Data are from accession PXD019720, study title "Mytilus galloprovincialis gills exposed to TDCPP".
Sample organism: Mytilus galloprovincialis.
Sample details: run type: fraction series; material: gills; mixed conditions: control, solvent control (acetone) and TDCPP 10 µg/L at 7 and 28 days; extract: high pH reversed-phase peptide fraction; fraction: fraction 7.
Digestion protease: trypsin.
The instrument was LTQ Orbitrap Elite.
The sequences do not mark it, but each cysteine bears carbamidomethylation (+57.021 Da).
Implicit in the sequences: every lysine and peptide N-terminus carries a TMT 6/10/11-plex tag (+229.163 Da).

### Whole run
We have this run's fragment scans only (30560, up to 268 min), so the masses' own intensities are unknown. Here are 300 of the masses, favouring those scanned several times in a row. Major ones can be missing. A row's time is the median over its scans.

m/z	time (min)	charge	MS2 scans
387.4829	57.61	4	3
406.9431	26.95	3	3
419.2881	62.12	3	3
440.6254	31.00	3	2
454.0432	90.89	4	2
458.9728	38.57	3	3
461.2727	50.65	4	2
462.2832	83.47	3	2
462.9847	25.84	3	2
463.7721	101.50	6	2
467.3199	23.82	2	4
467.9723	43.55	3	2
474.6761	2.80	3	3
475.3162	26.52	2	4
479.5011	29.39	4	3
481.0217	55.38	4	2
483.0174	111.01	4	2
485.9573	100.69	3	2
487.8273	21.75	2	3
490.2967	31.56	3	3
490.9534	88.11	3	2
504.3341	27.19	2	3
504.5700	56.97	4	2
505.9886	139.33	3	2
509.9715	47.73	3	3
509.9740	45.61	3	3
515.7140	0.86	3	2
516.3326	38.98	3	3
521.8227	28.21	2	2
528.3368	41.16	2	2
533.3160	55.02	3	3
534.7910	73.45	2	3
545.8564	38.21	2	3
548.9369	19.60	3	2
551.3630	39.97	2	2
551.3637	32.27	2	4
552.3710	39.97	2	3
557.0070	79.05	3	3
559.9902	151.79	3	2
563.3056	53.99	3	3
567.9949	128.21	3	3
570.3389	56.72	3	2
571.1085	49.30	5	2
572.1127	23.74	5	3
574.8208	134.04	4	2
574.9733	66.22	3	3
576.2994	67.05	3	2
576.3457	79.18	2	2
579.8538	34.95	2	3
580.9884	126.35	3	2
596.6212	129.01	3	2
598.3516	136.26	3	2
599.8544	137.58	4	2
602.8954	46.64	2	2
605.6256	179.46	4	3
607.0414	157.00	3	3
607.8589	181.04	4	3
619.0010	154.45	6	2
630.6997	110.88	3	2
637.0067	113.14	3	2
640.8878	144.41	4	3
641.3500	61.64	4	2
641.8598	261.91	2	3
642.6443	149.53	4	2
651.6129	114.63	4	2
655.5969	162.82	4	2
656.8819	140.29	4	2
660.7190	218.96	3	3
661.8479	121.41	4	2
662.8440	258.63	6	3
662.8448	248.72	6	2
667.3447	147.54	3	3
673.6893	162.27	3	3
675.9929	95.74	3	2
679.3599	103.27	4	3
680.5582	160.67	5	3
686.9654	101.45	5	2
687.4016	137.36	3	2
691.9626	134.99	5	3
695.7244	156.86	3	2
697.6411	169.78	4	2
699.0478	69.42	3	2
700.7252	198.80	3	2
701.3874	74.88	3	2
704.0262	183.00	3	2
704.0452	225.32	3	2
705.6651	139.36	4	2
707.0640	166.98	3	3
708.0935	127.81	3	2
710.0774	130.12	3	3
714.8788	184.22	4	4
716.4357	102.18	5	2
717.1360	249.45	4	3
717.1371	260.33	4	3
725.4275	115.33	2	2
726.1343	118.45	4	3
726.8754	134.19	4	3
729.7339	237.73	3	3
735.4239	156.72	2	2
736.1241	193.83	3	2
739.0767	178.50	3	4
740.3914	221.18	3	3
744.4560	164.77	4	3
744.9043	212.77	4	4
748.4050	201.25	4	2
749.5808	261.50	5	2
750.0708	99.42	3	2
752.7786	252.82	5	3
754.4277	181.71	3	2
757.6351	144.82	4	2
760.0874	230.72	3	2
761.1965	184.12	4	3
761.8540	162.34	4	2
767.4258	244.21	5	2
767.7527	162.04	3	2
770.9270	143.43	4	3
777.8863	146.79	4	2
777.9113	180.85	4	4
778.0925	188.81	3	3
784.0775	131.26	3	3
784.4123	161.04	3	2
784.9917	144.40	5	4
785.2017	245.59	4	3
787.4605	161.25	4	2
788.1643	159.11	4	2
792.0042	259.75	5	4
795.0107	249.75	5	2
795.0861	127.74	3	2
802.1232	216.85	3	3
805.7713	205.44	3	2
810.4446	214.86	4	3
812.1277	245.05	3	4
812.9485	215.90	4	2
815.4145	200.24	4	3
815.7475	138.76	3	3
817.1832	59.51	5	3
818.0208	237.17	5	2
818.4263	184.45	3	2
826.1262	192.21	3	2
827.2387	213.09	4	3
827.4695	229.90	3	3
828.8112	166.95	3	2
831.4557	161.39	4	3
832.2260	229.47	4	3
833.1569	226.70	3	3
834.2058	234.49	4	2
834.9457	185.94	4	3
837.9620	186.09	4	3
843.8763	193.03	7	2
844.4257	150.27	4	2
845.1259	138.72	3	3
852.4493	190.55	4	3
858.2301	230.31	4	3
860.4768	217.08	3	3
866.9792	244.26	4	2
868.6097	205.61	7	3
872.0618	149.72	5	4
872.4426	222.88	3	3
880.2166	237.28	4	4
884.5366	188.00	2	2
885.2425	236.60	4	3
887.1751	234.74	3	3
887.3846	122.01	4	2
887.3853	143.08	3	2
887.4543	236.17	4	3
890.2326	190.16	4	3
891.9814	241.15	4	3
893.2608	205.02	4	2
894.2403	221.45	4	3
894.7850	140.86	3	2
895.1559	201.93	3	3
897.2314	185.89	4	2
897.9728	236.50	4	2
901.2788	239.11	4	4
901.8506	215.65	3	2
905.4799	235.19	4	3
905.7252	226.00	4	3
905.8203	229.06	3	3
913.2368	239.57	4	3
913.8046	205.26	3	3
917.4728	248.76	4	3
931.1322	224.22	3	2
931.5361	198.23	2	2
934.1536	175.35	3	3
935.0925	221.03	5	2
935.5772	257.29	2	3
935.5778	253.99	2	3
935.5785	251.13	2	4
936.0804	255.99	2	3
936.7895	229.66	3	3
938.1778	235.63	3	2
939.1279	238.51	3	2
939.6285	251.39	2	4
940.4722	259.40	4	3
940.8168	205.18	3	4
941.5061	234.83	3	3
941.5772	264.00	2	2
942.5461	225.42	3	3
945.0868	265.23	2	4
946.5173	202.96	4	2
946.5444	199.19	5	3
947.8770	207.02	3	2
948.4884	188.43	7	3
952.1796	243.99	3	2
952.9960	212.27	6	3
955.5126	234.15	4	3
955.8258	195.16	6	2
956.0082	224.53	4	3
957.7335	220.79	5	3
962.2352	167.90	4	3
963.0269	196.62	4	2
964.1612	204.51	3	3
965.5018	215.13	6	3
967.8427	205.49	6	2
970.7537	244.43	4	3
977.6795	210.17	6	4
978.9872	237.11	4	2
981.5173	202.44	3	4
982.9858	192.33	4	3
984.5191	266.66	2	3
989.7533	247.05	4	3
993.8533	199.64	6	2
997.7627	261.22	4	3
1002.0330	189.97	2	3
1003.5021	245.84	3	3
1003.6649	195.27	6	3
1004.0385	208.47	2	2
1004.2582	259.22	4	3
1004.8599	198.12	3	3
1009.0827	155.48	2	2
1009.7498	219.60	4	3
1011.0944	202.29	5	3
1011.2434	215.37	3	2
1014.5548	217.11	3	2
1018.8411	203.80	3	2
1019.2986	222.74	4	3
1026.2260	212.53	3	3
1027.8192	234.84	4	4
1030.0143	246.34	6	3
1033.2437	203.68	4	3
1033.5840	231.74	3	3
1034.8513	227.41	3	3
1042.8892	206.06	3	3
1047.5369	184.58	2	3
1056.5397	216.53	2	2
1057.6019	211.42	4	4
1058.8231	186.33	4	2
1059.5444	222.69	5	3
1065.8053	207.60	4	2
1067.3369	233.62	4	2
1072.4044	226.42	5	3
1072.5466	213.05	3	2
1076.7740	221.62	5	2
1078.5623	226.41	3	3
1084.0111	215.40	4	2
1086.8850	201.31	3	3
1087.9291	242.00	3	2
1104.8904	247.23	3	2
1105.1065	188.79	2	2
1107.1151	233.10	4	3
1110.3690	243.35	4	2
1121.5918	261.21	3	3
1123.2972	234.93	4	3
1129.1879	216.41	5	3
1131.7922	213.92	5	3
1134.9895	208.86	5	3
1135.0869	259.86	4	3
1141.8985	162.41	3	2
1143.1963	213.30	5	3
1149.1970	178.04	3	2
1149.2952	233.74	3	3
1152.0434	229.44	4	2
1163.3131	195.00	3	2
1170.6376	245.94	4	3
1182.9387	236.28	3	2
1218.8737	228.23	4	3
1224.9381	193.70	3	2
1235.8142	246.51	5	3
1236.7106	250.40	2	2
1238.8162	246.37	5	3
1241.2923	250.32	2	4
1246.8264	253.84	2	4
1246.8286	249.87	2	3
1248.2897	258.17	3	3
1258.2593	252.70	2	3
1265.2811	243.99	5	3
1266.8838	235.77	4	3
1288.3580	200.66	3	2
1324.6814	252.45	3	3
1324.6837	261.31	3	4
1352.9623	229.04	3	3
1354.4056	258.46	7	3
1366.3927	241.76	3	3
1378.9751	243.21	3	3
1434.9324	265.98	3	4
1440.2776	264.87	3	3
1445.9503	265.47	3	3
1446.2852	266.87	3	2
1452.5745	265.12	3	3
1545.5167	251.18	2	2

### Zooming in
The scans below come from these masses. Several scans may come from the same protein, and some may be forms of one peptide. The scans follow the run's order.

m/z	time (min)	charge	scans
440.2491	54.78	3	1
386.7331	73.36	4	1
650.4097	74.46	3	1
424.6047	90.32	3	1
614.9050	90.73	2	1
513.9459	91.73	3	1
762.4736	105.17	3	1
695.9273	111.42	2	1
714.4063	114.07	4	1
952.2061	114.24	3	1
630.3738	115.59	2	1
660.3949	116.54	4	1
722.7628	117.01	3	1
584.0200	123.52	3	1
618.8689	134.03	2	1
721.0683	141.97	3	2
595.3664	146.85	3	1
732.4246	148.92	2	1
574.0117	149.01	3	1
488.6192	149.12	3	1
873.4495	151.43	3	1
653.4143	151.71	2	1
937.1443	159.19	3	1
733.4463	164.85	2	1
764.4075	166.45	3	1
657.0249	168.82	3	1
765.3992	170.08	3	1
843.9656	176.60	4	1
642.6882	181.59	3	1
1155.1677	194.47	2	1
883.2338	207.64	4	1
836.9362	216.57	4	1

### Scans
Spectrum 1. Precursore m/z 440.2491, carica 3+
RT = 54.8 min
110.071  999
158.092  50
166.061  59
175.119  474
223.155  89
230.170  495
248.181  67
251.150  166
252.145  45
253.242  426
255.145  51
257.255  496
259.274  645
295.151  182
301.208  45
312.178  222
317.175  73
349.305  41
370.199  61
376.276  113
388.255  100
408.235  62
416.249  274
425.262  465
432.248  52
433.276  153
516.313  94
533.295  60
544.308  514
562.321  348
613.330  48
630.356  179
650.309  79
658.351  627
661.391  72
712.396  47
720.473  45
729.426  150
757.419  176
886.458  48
Identified fragments:
175.119 y1
312.178 y2
425.262 y3
562.321 y4
661.391 y5
416.249 b1
544.308 b2
658.351 b3
757.419 b4
158.092 y1-NH3
295.151 y2-NH3
408.235 y3-NH3
886.458 y7-NH3
388.255 a1
516.313 a2
630.356 a3
729.426 a4
223.155 internal-HL-CO
251.150 internal-HL
110.071 immonium H
230.170 tag ion
Proposed sequence: WQNVHLHR [0.99]

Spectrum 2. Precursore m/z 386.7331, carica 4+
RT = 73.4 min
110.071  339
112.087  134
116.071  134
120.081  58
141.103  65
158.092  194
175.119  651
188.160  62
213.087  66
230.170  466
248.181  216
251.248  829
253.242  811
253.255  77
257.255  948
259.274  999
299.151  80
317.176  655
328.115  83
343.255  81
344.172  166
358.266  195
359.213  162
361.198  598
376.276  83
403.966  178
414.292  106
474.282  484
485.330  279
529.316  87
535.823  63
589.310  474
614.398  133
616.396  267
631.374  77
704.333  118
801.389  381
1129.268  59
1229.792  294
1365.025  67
Identified fragments:
175.119 y1
361.198 y2
474.282 y3
589.310 y4
704.333 y5
801.389 y6
535.823 b5²⁺
158.092 y1-NH3
344.172 y2-NH3
328.115 internal-PDD
112.087 immonium R-NH3
230.170 tag ion
Proposed sequence: KRPDDLWR [0.99]

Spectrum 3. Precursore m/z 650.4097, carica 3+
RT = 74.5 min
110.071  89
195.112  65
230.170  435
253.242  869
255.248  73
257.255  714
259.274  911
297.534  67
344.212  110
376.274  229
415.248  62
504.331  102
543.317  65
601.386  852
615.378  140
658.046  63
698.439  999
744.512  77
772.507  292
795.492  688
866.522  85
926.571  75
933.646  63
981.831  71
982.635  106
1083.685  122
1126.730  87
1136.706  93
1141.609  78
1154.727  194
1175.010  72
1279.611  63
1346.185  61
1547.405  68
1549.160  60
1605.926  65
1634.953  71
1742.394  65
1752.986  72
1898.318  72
Identified fragments:
376.274 y1
504.331 y2
601.386 y3
698.439 y4
795.492 y5
866.522 y6
344.212 b1
415.248 b2
772.507 b3
982.635 b5
1083.685 b6
1154.727 b7
1136.706 b7-H2O
744.512 a3
1126.730 a7
195.112 internal-PP
230.170 tag ion
Proposed sequence: NAKPLTAPPPQK [0.99]

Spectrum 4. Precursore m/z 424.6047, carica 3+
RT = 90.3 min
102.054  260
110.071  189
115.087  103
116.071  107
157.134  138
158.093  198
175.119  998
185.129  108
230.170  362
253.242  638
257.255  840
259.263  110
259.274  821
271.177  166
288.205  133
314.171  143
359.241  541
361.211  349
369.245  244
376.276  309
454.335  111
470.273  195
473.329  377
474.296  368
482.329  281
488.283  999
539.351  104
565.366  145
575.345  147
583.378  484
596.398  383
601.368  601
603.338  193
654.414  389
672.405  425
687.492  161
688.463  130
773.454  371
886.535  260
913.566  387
Identified fragments:
175.119 y1
288.205 y2
359.241 y3
488.283 y4
601.368 y5
672.405 y6
773.454 y7
886.535 y8
913.566 b6
158.093 y1-NH3
271.177 y2-NH3
470.273 y4-H2O
482.329 b2-NH3
583.378 b3-NH3
654.414 b4-NH3
157.134 internal-AL-CO
185.129 internal-AL
314.171 internal-ALE
102.054 immonium E
230.170 tag ion
Proposed sequence: RITALEALR [0.99]

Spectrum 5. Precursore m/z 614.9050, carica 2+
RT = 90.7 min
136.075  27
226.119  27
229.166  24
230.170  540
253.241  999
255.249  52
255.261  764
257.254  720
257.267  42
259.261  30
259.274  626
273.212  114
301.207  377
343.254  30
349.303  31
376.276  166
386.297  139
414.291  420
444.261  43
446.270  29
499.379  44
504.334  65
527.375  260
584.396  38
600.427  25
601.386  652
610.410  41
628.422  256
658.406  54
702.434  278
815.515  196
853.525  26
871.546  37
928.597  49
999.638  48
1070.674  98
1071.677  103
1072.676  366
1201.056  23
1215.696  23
Identified fragments:
376.276 y1
504.334 y2
601.386 y3
702.434 y4
815.515 y5
928.597 y6
301.207 b1
414.291 b2
527.375 b3
628.422 b4
853.525 b6
610.410 b4-H2O
273.212 a1
386.297 a2
499.379 a3
600.427 a4
230.170 tag ion
Proposed sequence: AIITPQK [0.99]

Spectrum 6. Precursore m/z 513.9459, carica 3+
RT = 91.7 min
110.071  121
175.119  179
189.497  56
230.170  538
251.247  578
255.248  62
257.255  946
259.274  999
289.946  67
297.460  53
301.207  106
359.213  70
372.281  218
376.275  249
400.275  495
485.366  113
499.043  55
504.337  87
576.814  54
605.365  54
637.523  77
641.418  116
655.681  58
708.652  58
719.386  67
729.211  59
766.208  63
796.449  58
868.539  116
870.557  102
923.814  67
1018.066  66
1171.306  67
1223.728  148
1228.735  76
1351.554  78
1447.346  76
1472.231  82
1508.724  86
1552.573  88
Identified fragments: no assignments
Proposed sequence: not identified

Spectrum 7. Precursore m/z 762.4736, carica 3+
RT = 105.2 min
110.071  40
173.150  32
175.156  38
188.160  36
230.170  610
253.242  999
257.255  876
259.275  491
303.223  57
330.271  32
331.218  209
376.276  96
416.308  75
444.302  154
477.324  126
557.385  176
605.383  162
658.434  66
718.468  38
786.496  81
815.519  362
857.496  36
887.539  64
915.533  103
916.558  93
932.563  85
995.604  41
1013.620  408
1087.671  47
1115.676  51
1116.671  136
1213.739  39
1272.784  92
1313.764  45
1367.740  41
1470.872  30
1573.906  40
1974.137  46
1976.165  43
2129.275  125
Identified fragments:
376.276 y1
477.324 y2
605.383 y3
718.468 y4
815.519 y5
916.558 y6
1013.620 y7
331.218 b1
444.302 b2
557.385 b3
658.434 b4
786.496 b5
915.533 b6
1272.784 b7
995.604 y7-H2O
303.223 a1
416.308 a2
887.539 a6
230.170 tag ion
Proposed sequence: TIITQEKPTPIQTK [0.99]

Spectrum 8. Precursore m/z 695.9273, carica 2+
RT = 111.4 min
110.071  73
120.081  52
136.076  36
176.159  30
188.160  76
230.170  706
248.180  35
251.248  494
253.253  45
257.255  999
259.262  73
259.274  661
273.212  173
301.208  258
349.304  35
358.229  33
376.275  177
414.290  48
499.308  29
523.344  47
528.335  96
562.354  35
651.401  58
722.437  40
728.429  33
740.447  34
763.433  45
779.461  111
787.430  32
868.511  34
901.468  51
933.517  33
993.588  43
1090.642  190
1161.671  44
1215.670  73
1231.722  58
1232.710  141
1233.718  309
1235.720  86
Identified fragments:
376.275 y1
523.344 y2
651.401 y3
722.437 y4
779.461 y5
993.588 y7
1090.642 y8
301.208 b1
499.308 b3
740.447 b6
868.511 b7
273.212 a1
120.081 immonium F
230.170 tag ion
Proposed sequence: APTLGAQFK [0.99]

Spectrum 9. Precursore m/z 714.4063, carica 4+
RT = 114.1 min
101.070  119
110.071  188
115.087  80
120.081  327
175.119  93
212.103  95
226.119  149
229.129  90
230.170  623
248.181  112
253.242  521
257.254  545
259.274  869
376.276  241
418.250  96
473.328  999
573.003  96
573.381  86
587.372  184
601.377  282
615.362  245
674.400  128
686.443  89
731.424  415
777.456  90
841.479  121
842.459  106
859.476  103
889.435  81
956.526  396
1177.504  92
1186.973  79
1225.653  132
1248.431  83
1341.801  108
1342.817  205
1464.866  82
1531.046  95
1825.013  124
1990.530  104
Identified fragments:
376.276 y1
473.328 y2
587.372 y3
674.400 y4
731.424 y5
859.476 y6
956.526 y7
418.250 b2
1341.801 b8
841.479 y6-H2O
842.459 y6-NH3
101.070 immonium Q
120.081 immonium F
230.170 tag ion
Proposed sequence: STPIKIENPNQFAPQGSNPK [0.90]

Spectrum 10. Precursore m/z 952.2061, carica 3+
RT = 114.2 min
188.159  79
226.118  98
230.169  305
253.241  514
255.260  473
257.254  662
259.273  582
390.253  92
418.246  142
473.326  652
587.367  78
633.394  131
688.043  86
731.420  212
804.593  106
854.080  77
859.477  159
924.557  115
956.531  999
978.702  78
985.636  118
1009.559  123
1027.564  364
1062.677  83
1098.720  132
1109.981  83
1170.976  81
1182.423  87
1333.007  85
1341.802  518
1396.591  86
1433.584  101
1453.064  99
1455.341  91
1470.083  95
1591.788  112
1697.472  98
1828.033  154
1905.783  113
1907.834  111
Same neutral mass as scan 9, in a different charge state and at about the same time. The peaks in common include that scan's b2, b8, y2, y3, y5, y6 and y7.
Identified fragments:
473.326 y2
587.367 y3
731.420 y5
859.477 y6
956.531 y7
1027.564 y8
418.246 b2
985.636 b5
1098.720 b6
1341.802 b8
1828.033 b12
1009.559 y8-H2O
390.253 a2
226.118 internal-PQ
230.169 tag ion
Proposed sequence: STPIKIENPNQFAPQGSNPK [0.99]

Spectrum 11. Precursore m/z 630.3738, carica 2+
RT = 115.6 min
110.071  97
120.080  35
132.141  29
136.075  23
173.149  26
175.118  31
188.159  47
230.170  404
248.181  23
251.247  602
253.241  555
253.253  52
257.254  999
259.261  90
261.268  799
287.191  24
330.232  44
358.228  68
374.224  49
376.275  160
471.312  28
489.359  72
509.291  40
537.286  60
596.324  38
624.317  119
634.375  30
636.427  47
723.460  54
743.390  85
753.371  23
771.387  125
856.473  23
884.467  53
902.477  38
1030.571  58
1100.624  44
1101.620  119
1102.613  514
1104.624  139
Identified fragments:
376.275 y1
489.359 y2
636.427 y3
723.460 y4
287.191 b1
374.224 b2
537.286 b3
624.317 b4
771.387 b5
884.467 b6
753.371 b5-H2O
509.291 a3
596.324 a4
743.390 a5
856.473 a6
120.080 immonium F
136.075 immonium Y
230.170 tag ion
Proposed sequence: GSYSFLK [0.99]

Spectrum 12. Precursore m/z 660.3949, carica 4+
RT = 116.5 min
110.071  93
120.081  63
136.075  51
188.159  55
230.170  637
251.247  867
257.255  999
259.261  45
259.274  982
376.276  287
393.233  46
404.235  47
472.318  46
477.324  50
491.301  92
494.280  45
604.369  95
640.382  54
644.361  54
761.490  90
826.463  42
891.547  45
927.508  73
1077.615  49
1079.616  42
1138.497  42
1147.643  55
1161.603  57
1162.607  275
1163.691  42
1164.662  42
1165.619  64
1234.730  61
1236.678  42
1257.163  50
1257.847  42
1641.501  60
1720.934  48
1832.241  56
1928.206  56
Identified fragments:
376.276 y1
491.301 y2
1163.691 y6
1234.730 y7
404.235 b2
761.490 b3
472.318 y4-H2O²⁺
120.081 immonium F
230.170 tag ion
Proposed sequence: SSKPIFQSAADSLKDK [0.90]

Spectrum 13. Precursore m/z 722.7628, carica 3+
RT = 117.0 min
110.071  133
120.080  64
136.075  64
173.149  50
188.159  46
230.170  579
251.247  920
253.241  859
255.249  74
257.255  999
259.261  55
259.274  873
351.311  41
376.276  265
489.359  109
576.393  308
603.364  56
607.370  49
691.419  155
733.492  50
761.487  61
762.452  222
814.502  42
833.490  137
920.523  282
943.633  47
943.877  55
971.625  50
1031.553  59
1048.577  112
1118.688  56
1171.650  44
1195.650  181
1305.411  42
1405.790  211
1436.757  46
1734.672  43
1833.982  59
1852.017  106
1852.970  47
Compared with scan 12, the neutral mass is about 472.28 Da lighter. Recurring here: that scan's b3 and y1. Shifted by that mass: scan 12's y6 to 691.419 (y4 here), y7 to 762.452 (y5 here).
Identified fragments:
376.276 y1
489.359 y2
576.393 y3
691.419 y4
762.452 y5
833.490 y6
920.523 y7
1048.577 y8
1195.650 y9
1405.790 y11
761.487 b3
971.625 b5
1118.688 b6
1031.553 y8-NH3
733.492 a3
943.633 a5
120.080 immonium F
230.170 tag ion
Proposed sequence: SSKPIFQSAADSLK [0.99]

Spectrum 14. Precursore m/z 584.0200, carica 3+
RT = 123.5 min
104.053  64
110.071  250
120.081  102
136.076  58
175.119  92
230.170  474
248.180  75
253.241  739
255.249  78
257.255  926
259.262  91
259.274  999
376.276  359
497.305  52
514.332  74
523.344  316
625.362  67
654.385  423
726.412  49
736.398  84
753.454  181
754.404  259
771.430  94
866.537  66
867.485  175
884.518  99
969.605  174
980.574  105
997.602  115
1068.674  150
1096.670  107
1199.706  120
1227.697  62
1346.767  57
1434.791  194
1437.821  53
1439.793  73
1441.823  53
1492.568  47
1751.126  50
Identified fragments:
376.276 y1
523.344 y2
654.385 y3
753.454 y4
866.537 y5
514.332 b2
771.430 b4
884.518 b5
997.602 b6
1096.670 b7
497.305 b2-NH3
625.362 b3-NH3
754.404 b4-NH3
867.485 b5-NH3
980.574 b6-NH3
969.605 a6
1068.674 a7
104.053 immonium M
120.081 immonium F
230.170 tag ion
Proposed sequence: QRQEILVMFK [0.99]

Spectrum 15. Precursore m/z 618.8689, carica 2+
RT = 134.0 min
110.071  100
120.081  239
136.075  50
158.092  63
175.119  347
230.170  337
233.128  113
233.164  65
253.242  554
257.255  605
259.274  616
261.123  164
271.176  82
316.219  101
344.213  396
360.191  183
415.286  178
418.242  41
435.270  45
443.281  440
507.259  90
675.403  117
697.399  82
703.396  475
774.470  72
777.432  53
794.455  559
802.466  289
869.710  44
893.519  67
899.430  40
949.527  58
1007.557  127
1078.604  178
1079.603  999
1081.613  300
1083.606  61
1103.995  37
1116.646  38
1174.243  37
Identified fragments:
175.119 y1
435.270 y3
697.399 y5
794.455 y6
893.519 y7
344.213 b1
443.281 b2
703.396 b4
802.466 b5
949.527 b6
158.092 y1-NH3
271.176 y2-NH3
418.242 y3-NH3
777.432 y6-NH3
316.219 a1
415.286 a2
675.403 a4
774.470 a5
233.128 internal-PY-CO
261.123 internal-PY
360.191 internal-VPY
507.259 internal-PYVF
120.081 immonium F
136.075 immonium Y
230.170 tag ion
Proposed sequence: NVPYVFIR [0.99]

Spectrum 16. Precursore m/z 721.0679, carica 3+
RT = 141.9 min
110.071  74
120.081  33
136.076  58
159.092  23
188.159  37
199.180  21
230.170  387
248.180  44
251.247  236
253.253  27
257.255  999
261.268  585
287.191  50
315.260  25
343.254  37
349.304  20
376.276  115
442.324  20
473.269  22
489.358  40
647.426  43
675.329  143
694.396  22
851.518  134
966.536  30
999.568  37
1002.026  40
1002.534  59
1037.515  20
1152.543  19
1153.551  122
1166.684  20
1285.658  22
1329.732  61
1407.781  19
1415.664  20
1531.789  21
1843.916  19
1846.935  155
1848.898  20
Identified fragments:
376.276 y1
489.358 y2
647.426 y4
851.518 y6
966.536 y7
287.191 b1
473.269 b2
675.329 b4
120.081 immonium F
136.076 immonium Y
159.092 immonium W
230.170 tag ion
Proposed sequence: GWSDYKDGFGTLK [0.99]

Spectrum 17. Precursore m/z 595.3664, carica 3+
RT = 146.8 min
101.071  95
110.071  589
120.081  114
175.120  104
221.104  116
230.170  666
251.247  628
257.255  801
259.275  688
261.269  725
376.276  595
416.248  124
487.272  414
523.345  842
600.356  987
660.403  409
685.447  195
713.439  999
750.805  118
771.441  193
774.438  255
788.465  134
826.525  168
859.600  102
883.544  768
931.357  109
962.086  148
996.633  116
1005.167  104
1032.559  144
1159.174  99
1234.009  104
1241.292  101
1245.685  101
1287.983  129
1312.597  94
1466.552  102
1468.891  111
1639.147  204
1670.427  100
Identified fragments:
376.276 y1
523.345 y2
660.403 y3
788.465 y4
487.272 b2
600.356 b3
713.439 b4
826.525 b5
883.544 b6
996.633 b7
771.441 y4-NH3
685.447 a4
101.071 immonium Q
110.071 immonium H
120.081 immonium F
230.170 tag ion
Proposed sequence: QELLIGLQHFK [0.99]

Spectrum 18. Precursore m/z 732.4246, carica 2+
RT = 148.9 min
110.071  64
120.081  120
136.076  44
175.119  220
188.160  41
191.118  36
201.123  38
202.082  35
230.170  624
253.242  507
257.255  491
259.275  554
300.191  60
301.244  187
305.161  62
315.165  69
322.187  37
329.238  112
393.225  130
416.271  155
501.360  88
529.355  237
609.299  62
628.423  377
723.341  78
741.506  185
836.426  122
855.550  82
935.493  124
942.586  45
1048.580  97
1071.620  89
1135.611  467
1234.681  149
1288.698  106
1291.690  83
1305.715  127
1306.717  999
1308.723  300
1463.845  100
Identified fragments:
175.119 y1
322.187 y2
393.225 y3
609.299 y5
723.341 y6
836.426 y7
935.493 y8
1048.580 y9
1135.611 y10
329.238 b1
416.271 b2
529.355 b3
628.423 b4
741.506 b5
855.550 b6
942.586 b7
1071.620 b8
305.161 y2-NH3
301.244 a1
501.360 a3
1463.845 parent
201.123 internal-SL
202.082 internal-NS
300.191 internal-SLV
315.165 internal-LNS
120.081 immonium F
230.170 tag ion
Proposed sequence: VSLVLNSEAFR [0.99]

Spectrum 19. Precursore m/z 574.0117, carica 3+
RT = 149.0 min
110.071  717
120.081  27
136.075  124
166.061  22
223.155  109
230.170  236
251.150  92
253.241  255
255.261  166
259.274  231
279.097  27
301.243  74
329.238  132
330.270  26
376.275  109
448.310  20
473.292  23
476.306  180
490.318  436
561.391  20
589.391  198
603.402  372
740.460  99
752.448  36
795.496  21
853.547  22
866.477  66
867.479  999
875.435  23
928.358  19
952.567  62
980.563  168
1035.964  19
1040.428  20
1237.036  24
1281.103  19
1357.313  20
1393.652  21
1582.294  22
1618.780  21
Identified fragments:
376.275 y1
490.318 y2
603.402 y3
740.460 y4
853.547 y5
329.238 b1
476.306 b2
589.391 b3
752.448 b4
867.479 b5
980.563 b6
473.292 y2-NH3
301.243 a1
448.310 a2
561.391 a3
952.567 a6
223.155 internal-LH-CO
251.150 internal-LH
279.097 internal-YD
110.071 immonium H
120.081 immonium F
136.075 immonium Y
230.170 tag ion
Proposed sequence: VFIYDLHINK [0.99]

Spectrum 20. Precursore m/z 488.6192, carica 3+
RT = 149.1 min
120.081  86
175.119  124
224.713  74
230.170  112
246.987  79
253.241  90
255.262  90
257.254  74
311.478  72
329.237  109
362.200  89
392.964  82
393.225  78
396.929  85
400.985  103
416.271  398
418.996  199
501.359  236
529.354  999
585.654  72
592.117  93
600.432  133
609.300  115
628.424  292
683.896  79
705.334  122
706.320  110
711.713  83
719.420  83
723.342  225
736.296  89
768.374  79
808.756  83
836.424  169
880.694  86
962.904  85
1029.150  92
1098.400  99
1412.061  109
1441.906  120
The same neutral mass as scan 18, at another charge and at about the same time. Shared peaks include that scan's b2, b3, b4, y1, y3, y5, y6 and y7.
Identified fragments:
175.119 y1
393.225 y3
609.300 y5
723.342 y6
836.424 y7
329.237 b1
416.271 b2
529.354 b3
628.424 b4
705.334 y6-H2O
706.320 y6-NH3
501.359 a3
600.432 a4
120.081 immonium F
230.170 tag ion
Proposed sequence: VSLVLNSEAFR [0.99]

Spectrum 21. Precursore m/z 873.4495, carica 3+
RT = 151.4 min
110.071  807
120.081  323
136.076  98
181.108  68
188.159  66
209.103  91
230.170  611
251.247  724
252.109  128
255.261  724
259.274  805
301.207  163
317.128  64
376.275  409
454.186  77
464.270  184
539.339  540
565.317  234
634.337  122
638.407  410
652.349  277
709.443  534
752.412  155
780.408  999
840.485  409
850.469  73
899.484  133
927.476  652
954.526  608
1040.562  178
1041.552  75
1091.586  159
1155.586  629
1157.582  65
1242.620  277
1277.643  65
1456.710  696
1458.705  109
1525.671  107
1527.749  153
Identified fragments:
376.275 y1
539.339 y2
638.407 y3
709.443 y4
840.485 y5
954.526 y6
1091.586 y7
1277.643 y9
301.207 b1
464.270 b2
565.317 b3
652.349 b4
780.408 b5
927.476 b6
1040.562 b7
1155.586 b8
1242.620 b9
1456.710 b11
1527.749 b12
634.337 b4-H2O
752.412 a5
899.484 a6
181.108 internal-AH-CO
209.103 internal-AH
252.109 internal-HN
317.128 internal-NMA
454.186 internal-AHNM
110.071 immonium H
120.081 immonium F
136.076 immonium Y
230.170 tag ion
Proposed sequence: AYTSQFLDSVDAHNMAVYK [0.99]

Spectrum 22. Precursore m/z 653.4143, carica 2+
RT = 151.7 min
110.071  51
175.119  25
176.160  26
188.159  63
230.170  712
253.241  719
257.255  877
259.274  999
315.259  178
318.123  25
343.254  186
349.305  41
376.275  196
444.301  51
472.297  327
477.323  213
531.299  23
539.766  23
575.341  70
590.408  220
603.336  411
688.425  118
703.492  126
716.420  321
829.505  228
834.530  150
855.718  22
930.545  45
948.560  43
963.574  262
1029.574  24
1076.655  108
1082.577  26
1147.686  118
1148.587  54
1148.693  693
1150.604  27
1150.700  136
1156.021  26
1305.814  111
Identified fragments:
376.275 y1
477.323 y2
590.408 y3
703.492 y4
834.530 y5
963.574 y6
343.254 b1
472.297 b2
603.336 b3
716.420 b4
829.505 b5
930.545 b6
315.259 a1
444.301 a2
575.341 a3
688.425 a4
1305.814 parent
230.170 tag ion
Proposed sequence: IEMILTK [0.99]

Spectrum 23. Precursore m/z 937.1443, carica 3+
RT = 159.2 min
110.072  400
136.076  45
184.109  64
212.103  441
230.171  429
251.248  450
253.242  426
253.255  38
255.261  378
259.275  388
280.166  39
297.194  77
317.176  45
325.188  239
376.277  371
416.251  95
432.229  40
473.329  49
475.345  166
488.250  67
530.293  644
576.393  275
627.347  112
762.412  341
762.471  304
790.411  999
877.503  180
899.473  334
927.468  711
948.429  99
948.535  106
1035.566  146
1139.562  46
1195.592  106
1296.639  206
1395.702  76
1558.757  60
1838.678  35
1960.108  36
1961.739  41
Identified fragments:
376.277 y1
475.345 y2
576.393 y3
762.471 y4
877.503 y5
948.535 y6
1035.566 y7
1195.592 y8
1296.639 y9
1395.702 y10
416.251 b1
530.293 b2
627.347 b3
790.411 b4
927.468 b5
762.412 a4
899.473 a5
184.109 internal-NP-CO
212.103 internal-NP
325.188 internal-PNI
488.250 internal-PNIY
110.072 immonium H
136.076 immonium Y
230.171 tag ion
Proposed sequence: WNPYHPNIYVTCSADWTVK [0.99]

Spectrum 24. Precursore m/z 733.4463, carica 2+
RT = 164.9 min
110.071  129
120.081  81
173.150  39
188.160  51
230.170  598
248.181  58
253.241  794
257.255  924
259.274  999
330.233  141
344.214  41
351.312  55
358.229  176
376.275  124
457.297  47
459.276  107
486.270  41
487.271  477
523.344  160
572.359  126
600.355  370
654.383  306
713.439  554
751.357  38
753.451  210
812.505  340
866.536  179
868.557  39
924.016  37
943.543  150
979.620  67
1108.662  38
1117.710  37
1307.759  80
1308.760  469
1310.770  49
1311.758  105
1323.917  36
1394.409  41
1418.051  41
Relative to scan 14, the neutral mass is about 284.16 Da lighter. Recurring here: that scan's y1, y2, y3, y4 and y5. Shifted by that mass: scan 14's b4 to 487.271 (b2 here), b5 to 600.355 (b3 here), b6 to 713.439 (b4 here), b7 to 812.505 (b5 here).
Identified fragments:
376.275 y1
523.344 y2
654.383 y3
753.451 y4
866.536 y5
979.620 y6
1108.662 y7
358.229 b1
487.271 b2
600.355 b3
713.439 b4
812.505 b5
943.543 b6
330.233 a1
459.276 a2
572.359 a3
120.081 immonium F
230.170 tag ion
Proposed sequence: QEILVMFK [0.99]

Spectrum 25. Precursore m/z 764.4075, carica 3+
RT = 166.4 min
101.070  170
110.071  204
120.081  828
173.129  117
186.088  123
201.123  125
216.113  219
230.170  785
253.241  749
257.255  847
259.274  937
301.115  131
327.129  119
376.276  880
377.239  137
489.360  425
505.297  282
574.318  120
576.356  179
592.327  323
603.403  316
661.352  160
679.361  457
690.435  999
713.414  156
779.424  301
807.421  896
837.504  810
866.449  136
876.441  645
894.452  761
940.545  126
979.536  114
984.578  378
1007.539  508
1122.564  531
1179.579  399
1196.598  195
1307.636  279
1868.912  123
Identified fragments:
376.276 y1
489.360 y2
603.403 y3
690.435 y4
837.504 y5
984.578 y6
377.239 b1
505.297 b2
592.327 b3
679.361 b4
807.421 b5
894.452 b6
1007.539 b7
1122.564 b8
1179.579 b9
1307.636 b10
574.318 b3-H2O
661.352 b4-H2O
876.441 b6-H2O
779.424 a5
979.536 a7
173.129 internal-SL-CO
186.088 internal-GQ
201.123 internal-SL
301.115 internal-DGQ
101.070 immonium Q
120.081 immonium F
230.170 tag ion
Proposed sequence: FQSSQSLDGQFFSNIK [0.99]

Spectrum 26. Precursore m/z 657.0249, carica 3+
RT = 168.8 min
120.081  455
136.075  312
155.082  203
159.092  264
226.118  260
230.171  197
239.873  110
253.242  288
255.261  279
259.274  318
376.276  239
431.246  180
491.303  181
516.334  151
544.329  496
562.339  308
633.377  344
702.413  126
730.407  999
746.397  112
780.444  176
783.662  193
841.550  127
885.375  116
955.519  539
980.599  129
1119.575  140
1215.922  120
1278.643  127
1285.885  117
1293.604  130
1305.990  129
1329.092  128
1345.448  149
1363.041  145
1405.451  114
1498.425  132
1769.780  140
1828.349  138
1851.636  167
Identified fragments:
376.276 y1
491.303 y2
562.339 y3
633.377 y4
780.444 y5
431.246 b2
544.329 b3
730.407 b4
955.519 b7
516.334 a3
702.413 a4
155.082 internal-PG
226.118 internal-PGA
120.081 immonium F
136.075 immonium Y
159.092 immonium W
230.171 tag ion
Proposed sequence: SNLWPGAYAFAADK [0.99]

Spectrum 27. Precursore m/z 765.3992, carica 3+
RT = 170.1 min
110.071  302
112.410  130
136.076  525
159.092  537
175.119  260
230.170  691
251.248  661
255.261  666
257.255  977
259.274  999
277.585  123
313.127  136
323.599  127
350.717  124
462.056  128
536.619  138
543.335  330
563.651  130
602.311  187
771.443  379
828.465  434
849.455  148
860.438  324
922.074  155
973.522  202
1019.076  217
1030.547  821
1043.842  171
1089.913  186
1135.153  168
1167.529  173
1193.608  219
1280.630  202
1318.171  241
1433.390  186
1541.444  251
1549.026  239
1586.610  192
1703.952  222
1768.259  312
Identified fragments:
175.119 y1
860.438 y7
973.522 y8
1030.547 y9
1193.608 y10
1280.630 y11
543.335 b3
771.443 b5
828.465 b6
110.071 immonium H
136.076 immonium Y
159.092 immonium W
230.170 tag ion
Proposed sequence: VVDLN[Deamidated]GWSYGIYNHISAR [0.75]

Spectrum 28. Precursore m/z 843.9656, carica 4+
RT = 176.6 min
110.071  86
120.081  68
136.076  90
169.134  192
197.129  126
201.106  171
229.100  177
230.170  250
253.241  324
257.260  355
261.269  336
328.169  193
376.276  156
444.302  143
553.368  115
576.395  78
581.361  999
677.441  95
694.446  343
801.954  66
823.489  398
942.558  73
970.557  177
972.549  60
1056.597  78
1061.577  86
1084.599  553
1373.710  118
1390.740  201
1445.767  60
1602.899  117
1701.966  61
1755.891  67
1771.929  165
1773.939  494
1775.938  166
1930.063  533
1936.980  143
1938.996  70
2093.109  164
Identified fragments:
376.276 y1
576.395 y3
677.441 y4
1390.740 y11
1602.899 y13
801.954 y13²⁺
1701.966 y14
1930.063 y16
2093.109 y17
444.302 b2
581.361 b3
694.446 b4
823.489 b5
970.557 b6
1084.599 b7
553.368 a3
942.558 a6
169.134 internal-PV-CO
197.129 internal-PV
201.106 internal-PM-CO
229.100 internal-PM
328.169 internal-PMV
110.071 immonium H
120.081 immonium F
136.076 immonium Y
230.170 tag ion
Proposed sequence: LTHIEFNPVYPMVIVGDDRGNVTSLK [0.99]

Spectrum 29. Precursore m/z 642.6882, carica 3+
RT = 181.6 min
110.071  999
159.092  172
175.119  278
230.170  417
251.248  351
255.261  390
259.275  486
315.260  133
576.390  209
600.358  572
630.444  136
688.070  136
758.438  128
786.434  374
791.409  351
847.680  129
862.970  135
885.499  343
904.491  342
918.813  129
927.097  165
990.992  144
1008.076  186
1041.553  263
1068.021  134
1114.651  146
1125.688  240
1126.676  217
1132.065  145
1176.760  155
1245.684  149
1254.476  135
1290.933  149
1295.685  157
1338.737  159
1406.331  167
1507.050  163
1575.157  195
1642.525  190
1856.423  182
Identified fragments:
175.119 y1
791.409 y7
904.491 y8
1041.553 y9
600.358 b4
786.434 b5
885.499 b6
315.260 a1
758.438 a5
110.071 immonium H
159.092 immonium W
230.170 tag ion
Proposed sequence: LAEGWVHLSMGDILR [0.90]

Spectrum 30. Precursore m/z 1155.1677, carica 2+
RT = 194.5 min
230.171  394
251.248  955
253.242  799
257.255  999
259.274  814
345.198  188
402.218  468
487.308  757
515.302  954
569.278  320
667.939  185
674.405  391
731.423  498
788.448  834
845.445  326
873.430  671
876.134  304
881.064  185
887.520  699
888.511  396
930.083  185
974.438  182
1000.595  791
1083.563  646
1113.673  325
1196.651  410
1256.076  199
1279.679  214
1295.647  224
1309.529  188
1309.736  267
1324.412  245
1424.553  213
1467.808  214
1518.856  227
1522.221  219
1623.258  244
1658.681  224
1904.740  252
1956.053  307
Identified fragments:
674.405 y5
731.423 y6
788.448 y7
887.520 y8
1000.595 y9
1113.673 y10
345.198 b1
402.218 b2
515.302 b3
873.430 b6
1083.563 b8
1196.651 b9
1309.736 b10
487.308 a3
569.278 internal-PTCPI
230.171 tag ion
Proposed sequence: DGLPTCPIILIVGGPGSGK [0.99]

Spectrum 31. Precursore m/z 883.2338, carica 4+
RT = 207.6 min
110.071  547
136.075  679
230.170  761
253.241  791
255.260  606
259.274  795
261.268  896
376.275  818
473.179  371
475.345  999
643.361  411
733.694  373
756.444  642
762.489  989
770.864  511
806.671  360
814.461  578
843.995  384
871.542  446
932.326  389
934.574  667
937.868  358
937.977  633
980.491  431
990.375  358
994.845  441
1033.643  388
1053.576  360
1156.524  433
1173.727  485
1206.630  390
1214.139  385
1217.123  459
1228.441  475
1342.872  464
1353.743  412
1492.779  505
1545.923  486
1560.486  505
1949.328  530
Identified fragments:
376.275 y1
475.345 y2
762.489 y5
934.574 y7
1033.643 y8
980.491 b6
110.071 immonium H
136.075 immonium Y
230.170 tag ion
Proposed sequence: INQEHEHFLINPFGVLYSEVTASSLVK [0.60]

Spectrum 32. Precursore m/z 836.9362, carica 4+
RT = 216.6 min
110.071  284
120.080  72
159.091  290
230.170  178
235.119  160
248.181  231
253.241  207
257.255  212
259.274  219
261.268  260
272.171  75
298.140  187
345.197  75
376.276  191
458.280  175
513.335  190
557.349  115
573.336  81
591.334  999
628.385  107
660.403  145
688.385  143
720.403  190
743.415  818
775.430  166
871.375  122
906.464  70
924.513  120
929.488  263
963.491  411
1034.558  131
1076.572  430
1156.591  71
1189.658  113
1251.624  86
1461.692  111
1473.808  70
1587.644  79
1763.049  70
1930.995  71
Identified fragments:
376.276 y1
513.335 y2
660.403 y3
775.430 y4
906.464 y5
963.491 y6
1076.572 y7
1189.658 y8
1473.808 y11
591.334 b3
688.385 b4
924.513 b6
1461.692 b10
235.119 internal-PH
298.140 internal-PEA
110.071 immonium H
120.080 immonium F
230.170 tag ion
Proposed sequence: FVDPHVTCFEPEALGNLIIGMDFHK [0.99]

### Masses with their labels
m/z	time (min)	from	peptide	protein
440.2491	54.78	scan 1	WQNVHLHR	calcium/calmodulin-dependent protein kinase (A0A8B6CT41)
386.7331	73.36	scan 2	KRPDDLWR	Myosin VII (A0A8B6H951)
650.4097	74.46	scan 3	NAKPLTAPPPQK	adenylate kinase (A0A8B6BEU5)
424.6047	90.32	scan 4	RITALEALR	calcium/calmodulin-dependent protein kinase (A0A8B6CT41)
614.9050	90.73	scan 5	AIITPQK	EF-hand domain-containing protein (A0A8B6EQ50)
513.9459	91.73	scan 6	no label	-
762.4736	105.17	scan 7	TIITQEKPTPIQTK	EF-hand domain-containing protein (A0A8B6EQ50)
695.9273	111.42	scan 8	APTLGAQFK	Myosin VII (A0A8B6H951)
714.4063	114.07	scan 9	STPIKIENPNQFAPQGSNPK	Adducin (A0A8B6HF54)
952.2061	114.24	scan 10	STPIKIENPNQFAPQGSNPK	Adducin (A0A8B6HF54)
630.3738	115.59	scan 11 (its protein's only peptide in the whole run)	GSYSFLK	Spermine oxidase (A0A8B6E0P0) (rests on one peptide)
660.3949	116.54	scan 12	SSKPIFQSAADSLKDK	Protein disulfide isomerase family A, member 5 (A0A8B6H751)
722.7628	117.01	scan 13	SSKPIFQSAADSLK	Protein disulfide isomerase family A, member 5 (A0A8B6H751)
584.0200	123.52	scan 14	QRQEILVMFK	Annexin (A0A8B6HK48)
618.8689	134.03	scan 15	NVPYVFIR	Hexosyltransferase (A0A8B6H139)
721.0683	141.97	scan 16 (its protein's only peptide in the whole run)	GWSDYKDGFGTLK	FREP6 (rests on one peptide)
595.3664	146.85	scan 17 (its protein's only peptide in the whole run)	QELLIGLQHFK	U8 snoRNA-decapping enzyme (A0A8B6EW70) (rests on one peptide)
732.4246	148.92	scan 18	VSLVLNSEAFR	Adducin (A0A8B6HF54)
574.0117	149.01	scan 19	VFIYDLHINK	Dynein intermediate chain 1, axonemal (A0A8B6GJK9)
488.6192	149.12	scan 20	VSLVLNSEAFR	Adducin (A0A8B6HF54)
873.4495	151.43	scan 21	AYTSQFLDSVDAHNMAVYK	Dynein intermediate chain 1, axonemal (A0A8B6GJK9)
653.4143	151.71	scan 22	IEMILTK	Uncharacterized protein (A0A8B6EUJ0)
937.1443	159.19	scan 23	WNPYHPNIYVTCSADWTVK	Dynein intermediate chain 1, axonemal (A0A8B6GJK9)
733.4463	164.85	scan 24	QEILVMFK	Annexin (A0A8B6HK48)
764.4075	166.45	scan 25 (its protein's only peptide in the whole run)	FQSSQSLDGQFFSNIK	Uncharacterized protein (A0A8B6ENM9) (rests on one peptide)
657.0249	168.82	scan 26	SNLWPGAYAFAADK	Radial spoke head protein 4A (A0A8B6FT60)
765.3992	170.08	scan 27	VVDLN[Deamidated]GWSYGIYNHISAR (uncertain)	Adducin (A0A8B6HF54), if the peptide is right
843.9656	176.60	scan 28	LTHIEFNPVYPMVIVGDDRGNVTSLK	Dynein intermediate chain 1, axonemal (A0A8B6GJK9)
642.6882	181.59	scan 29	LAEGWVHLSMGDILR	adenylate kinase (A0A8B6BEU5)
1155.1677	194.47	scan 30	DGLPTCPIILIVGGPGSGK	adenylate kinase (A0A8B6BEU5)
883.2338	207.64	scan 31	INQEHEHFLINPFGVLYSEVTASSLVK (uncertain)	Adducin (A0A8B6HF54), if the peptide is right
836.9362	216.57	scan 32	FVDPHVTCFEPEALGNLIIGMDFHK	calcium/calmodulin-dependent protein kinase (A0A8B6CT41)

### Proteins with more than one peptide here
- Scans 1, 4 and 32: 3 peptides of calcium/calmodulin-dependent protein kinase (MGAL_10B033051, A0A8B6CT41). These scans cover residues 259-267, 386-410 and 476-483 of its 492 residues.
- Scans 2 and 8: 2 peptides of Myosin VII (MGAL_10B076755, A0A8B6H951). These scans cover residues 612-620 and 1708-1715 of its 2182 residues.
- Scans 3, 29 and 30: 3 peptides of adenylate kinase (MGAL_10B065799, A0A8B6BEU5). These scans cover residues 210-224, 384-395 and 442-460 of its 1080 residues.
- Scans 5 and 7: 2 peptides of EF-hand domain-containing protein (MGAL_10B052765, A0A8B6EQ50). These scans cover residues 101-121 of its 359 residues.
- Scans 9, 10, 18 and 20: 2 peptides of Adducin (MGAL_10B092214, A0A8B6HF54). These scans cover residues 50-60 and 477-496 of its 956 residues. Scans 27 and 31 may belong here too.
- Scans 12 and 13: 2 peptides of Protein disulfide isomerase family A, member 5 (MGAL_10B034982, A0A8B6H751). These scans cover residues 344-359 of its 422 residues.
- Scans 14 and 24: 2 peptides of Annexin (MGAL_10B046740, A0A8B6HK48). These scans cover residues 333-342 of its 354 residues.
- Scans 19, 21, 23 and 28: 4 peptides of Dynein intermediate chain 1, axonemal (MGAL_10B006669, A0A8B6GJK9). These scans cover residues 521-539, 542-560, 616-625 and 642-667 of its 715 residues.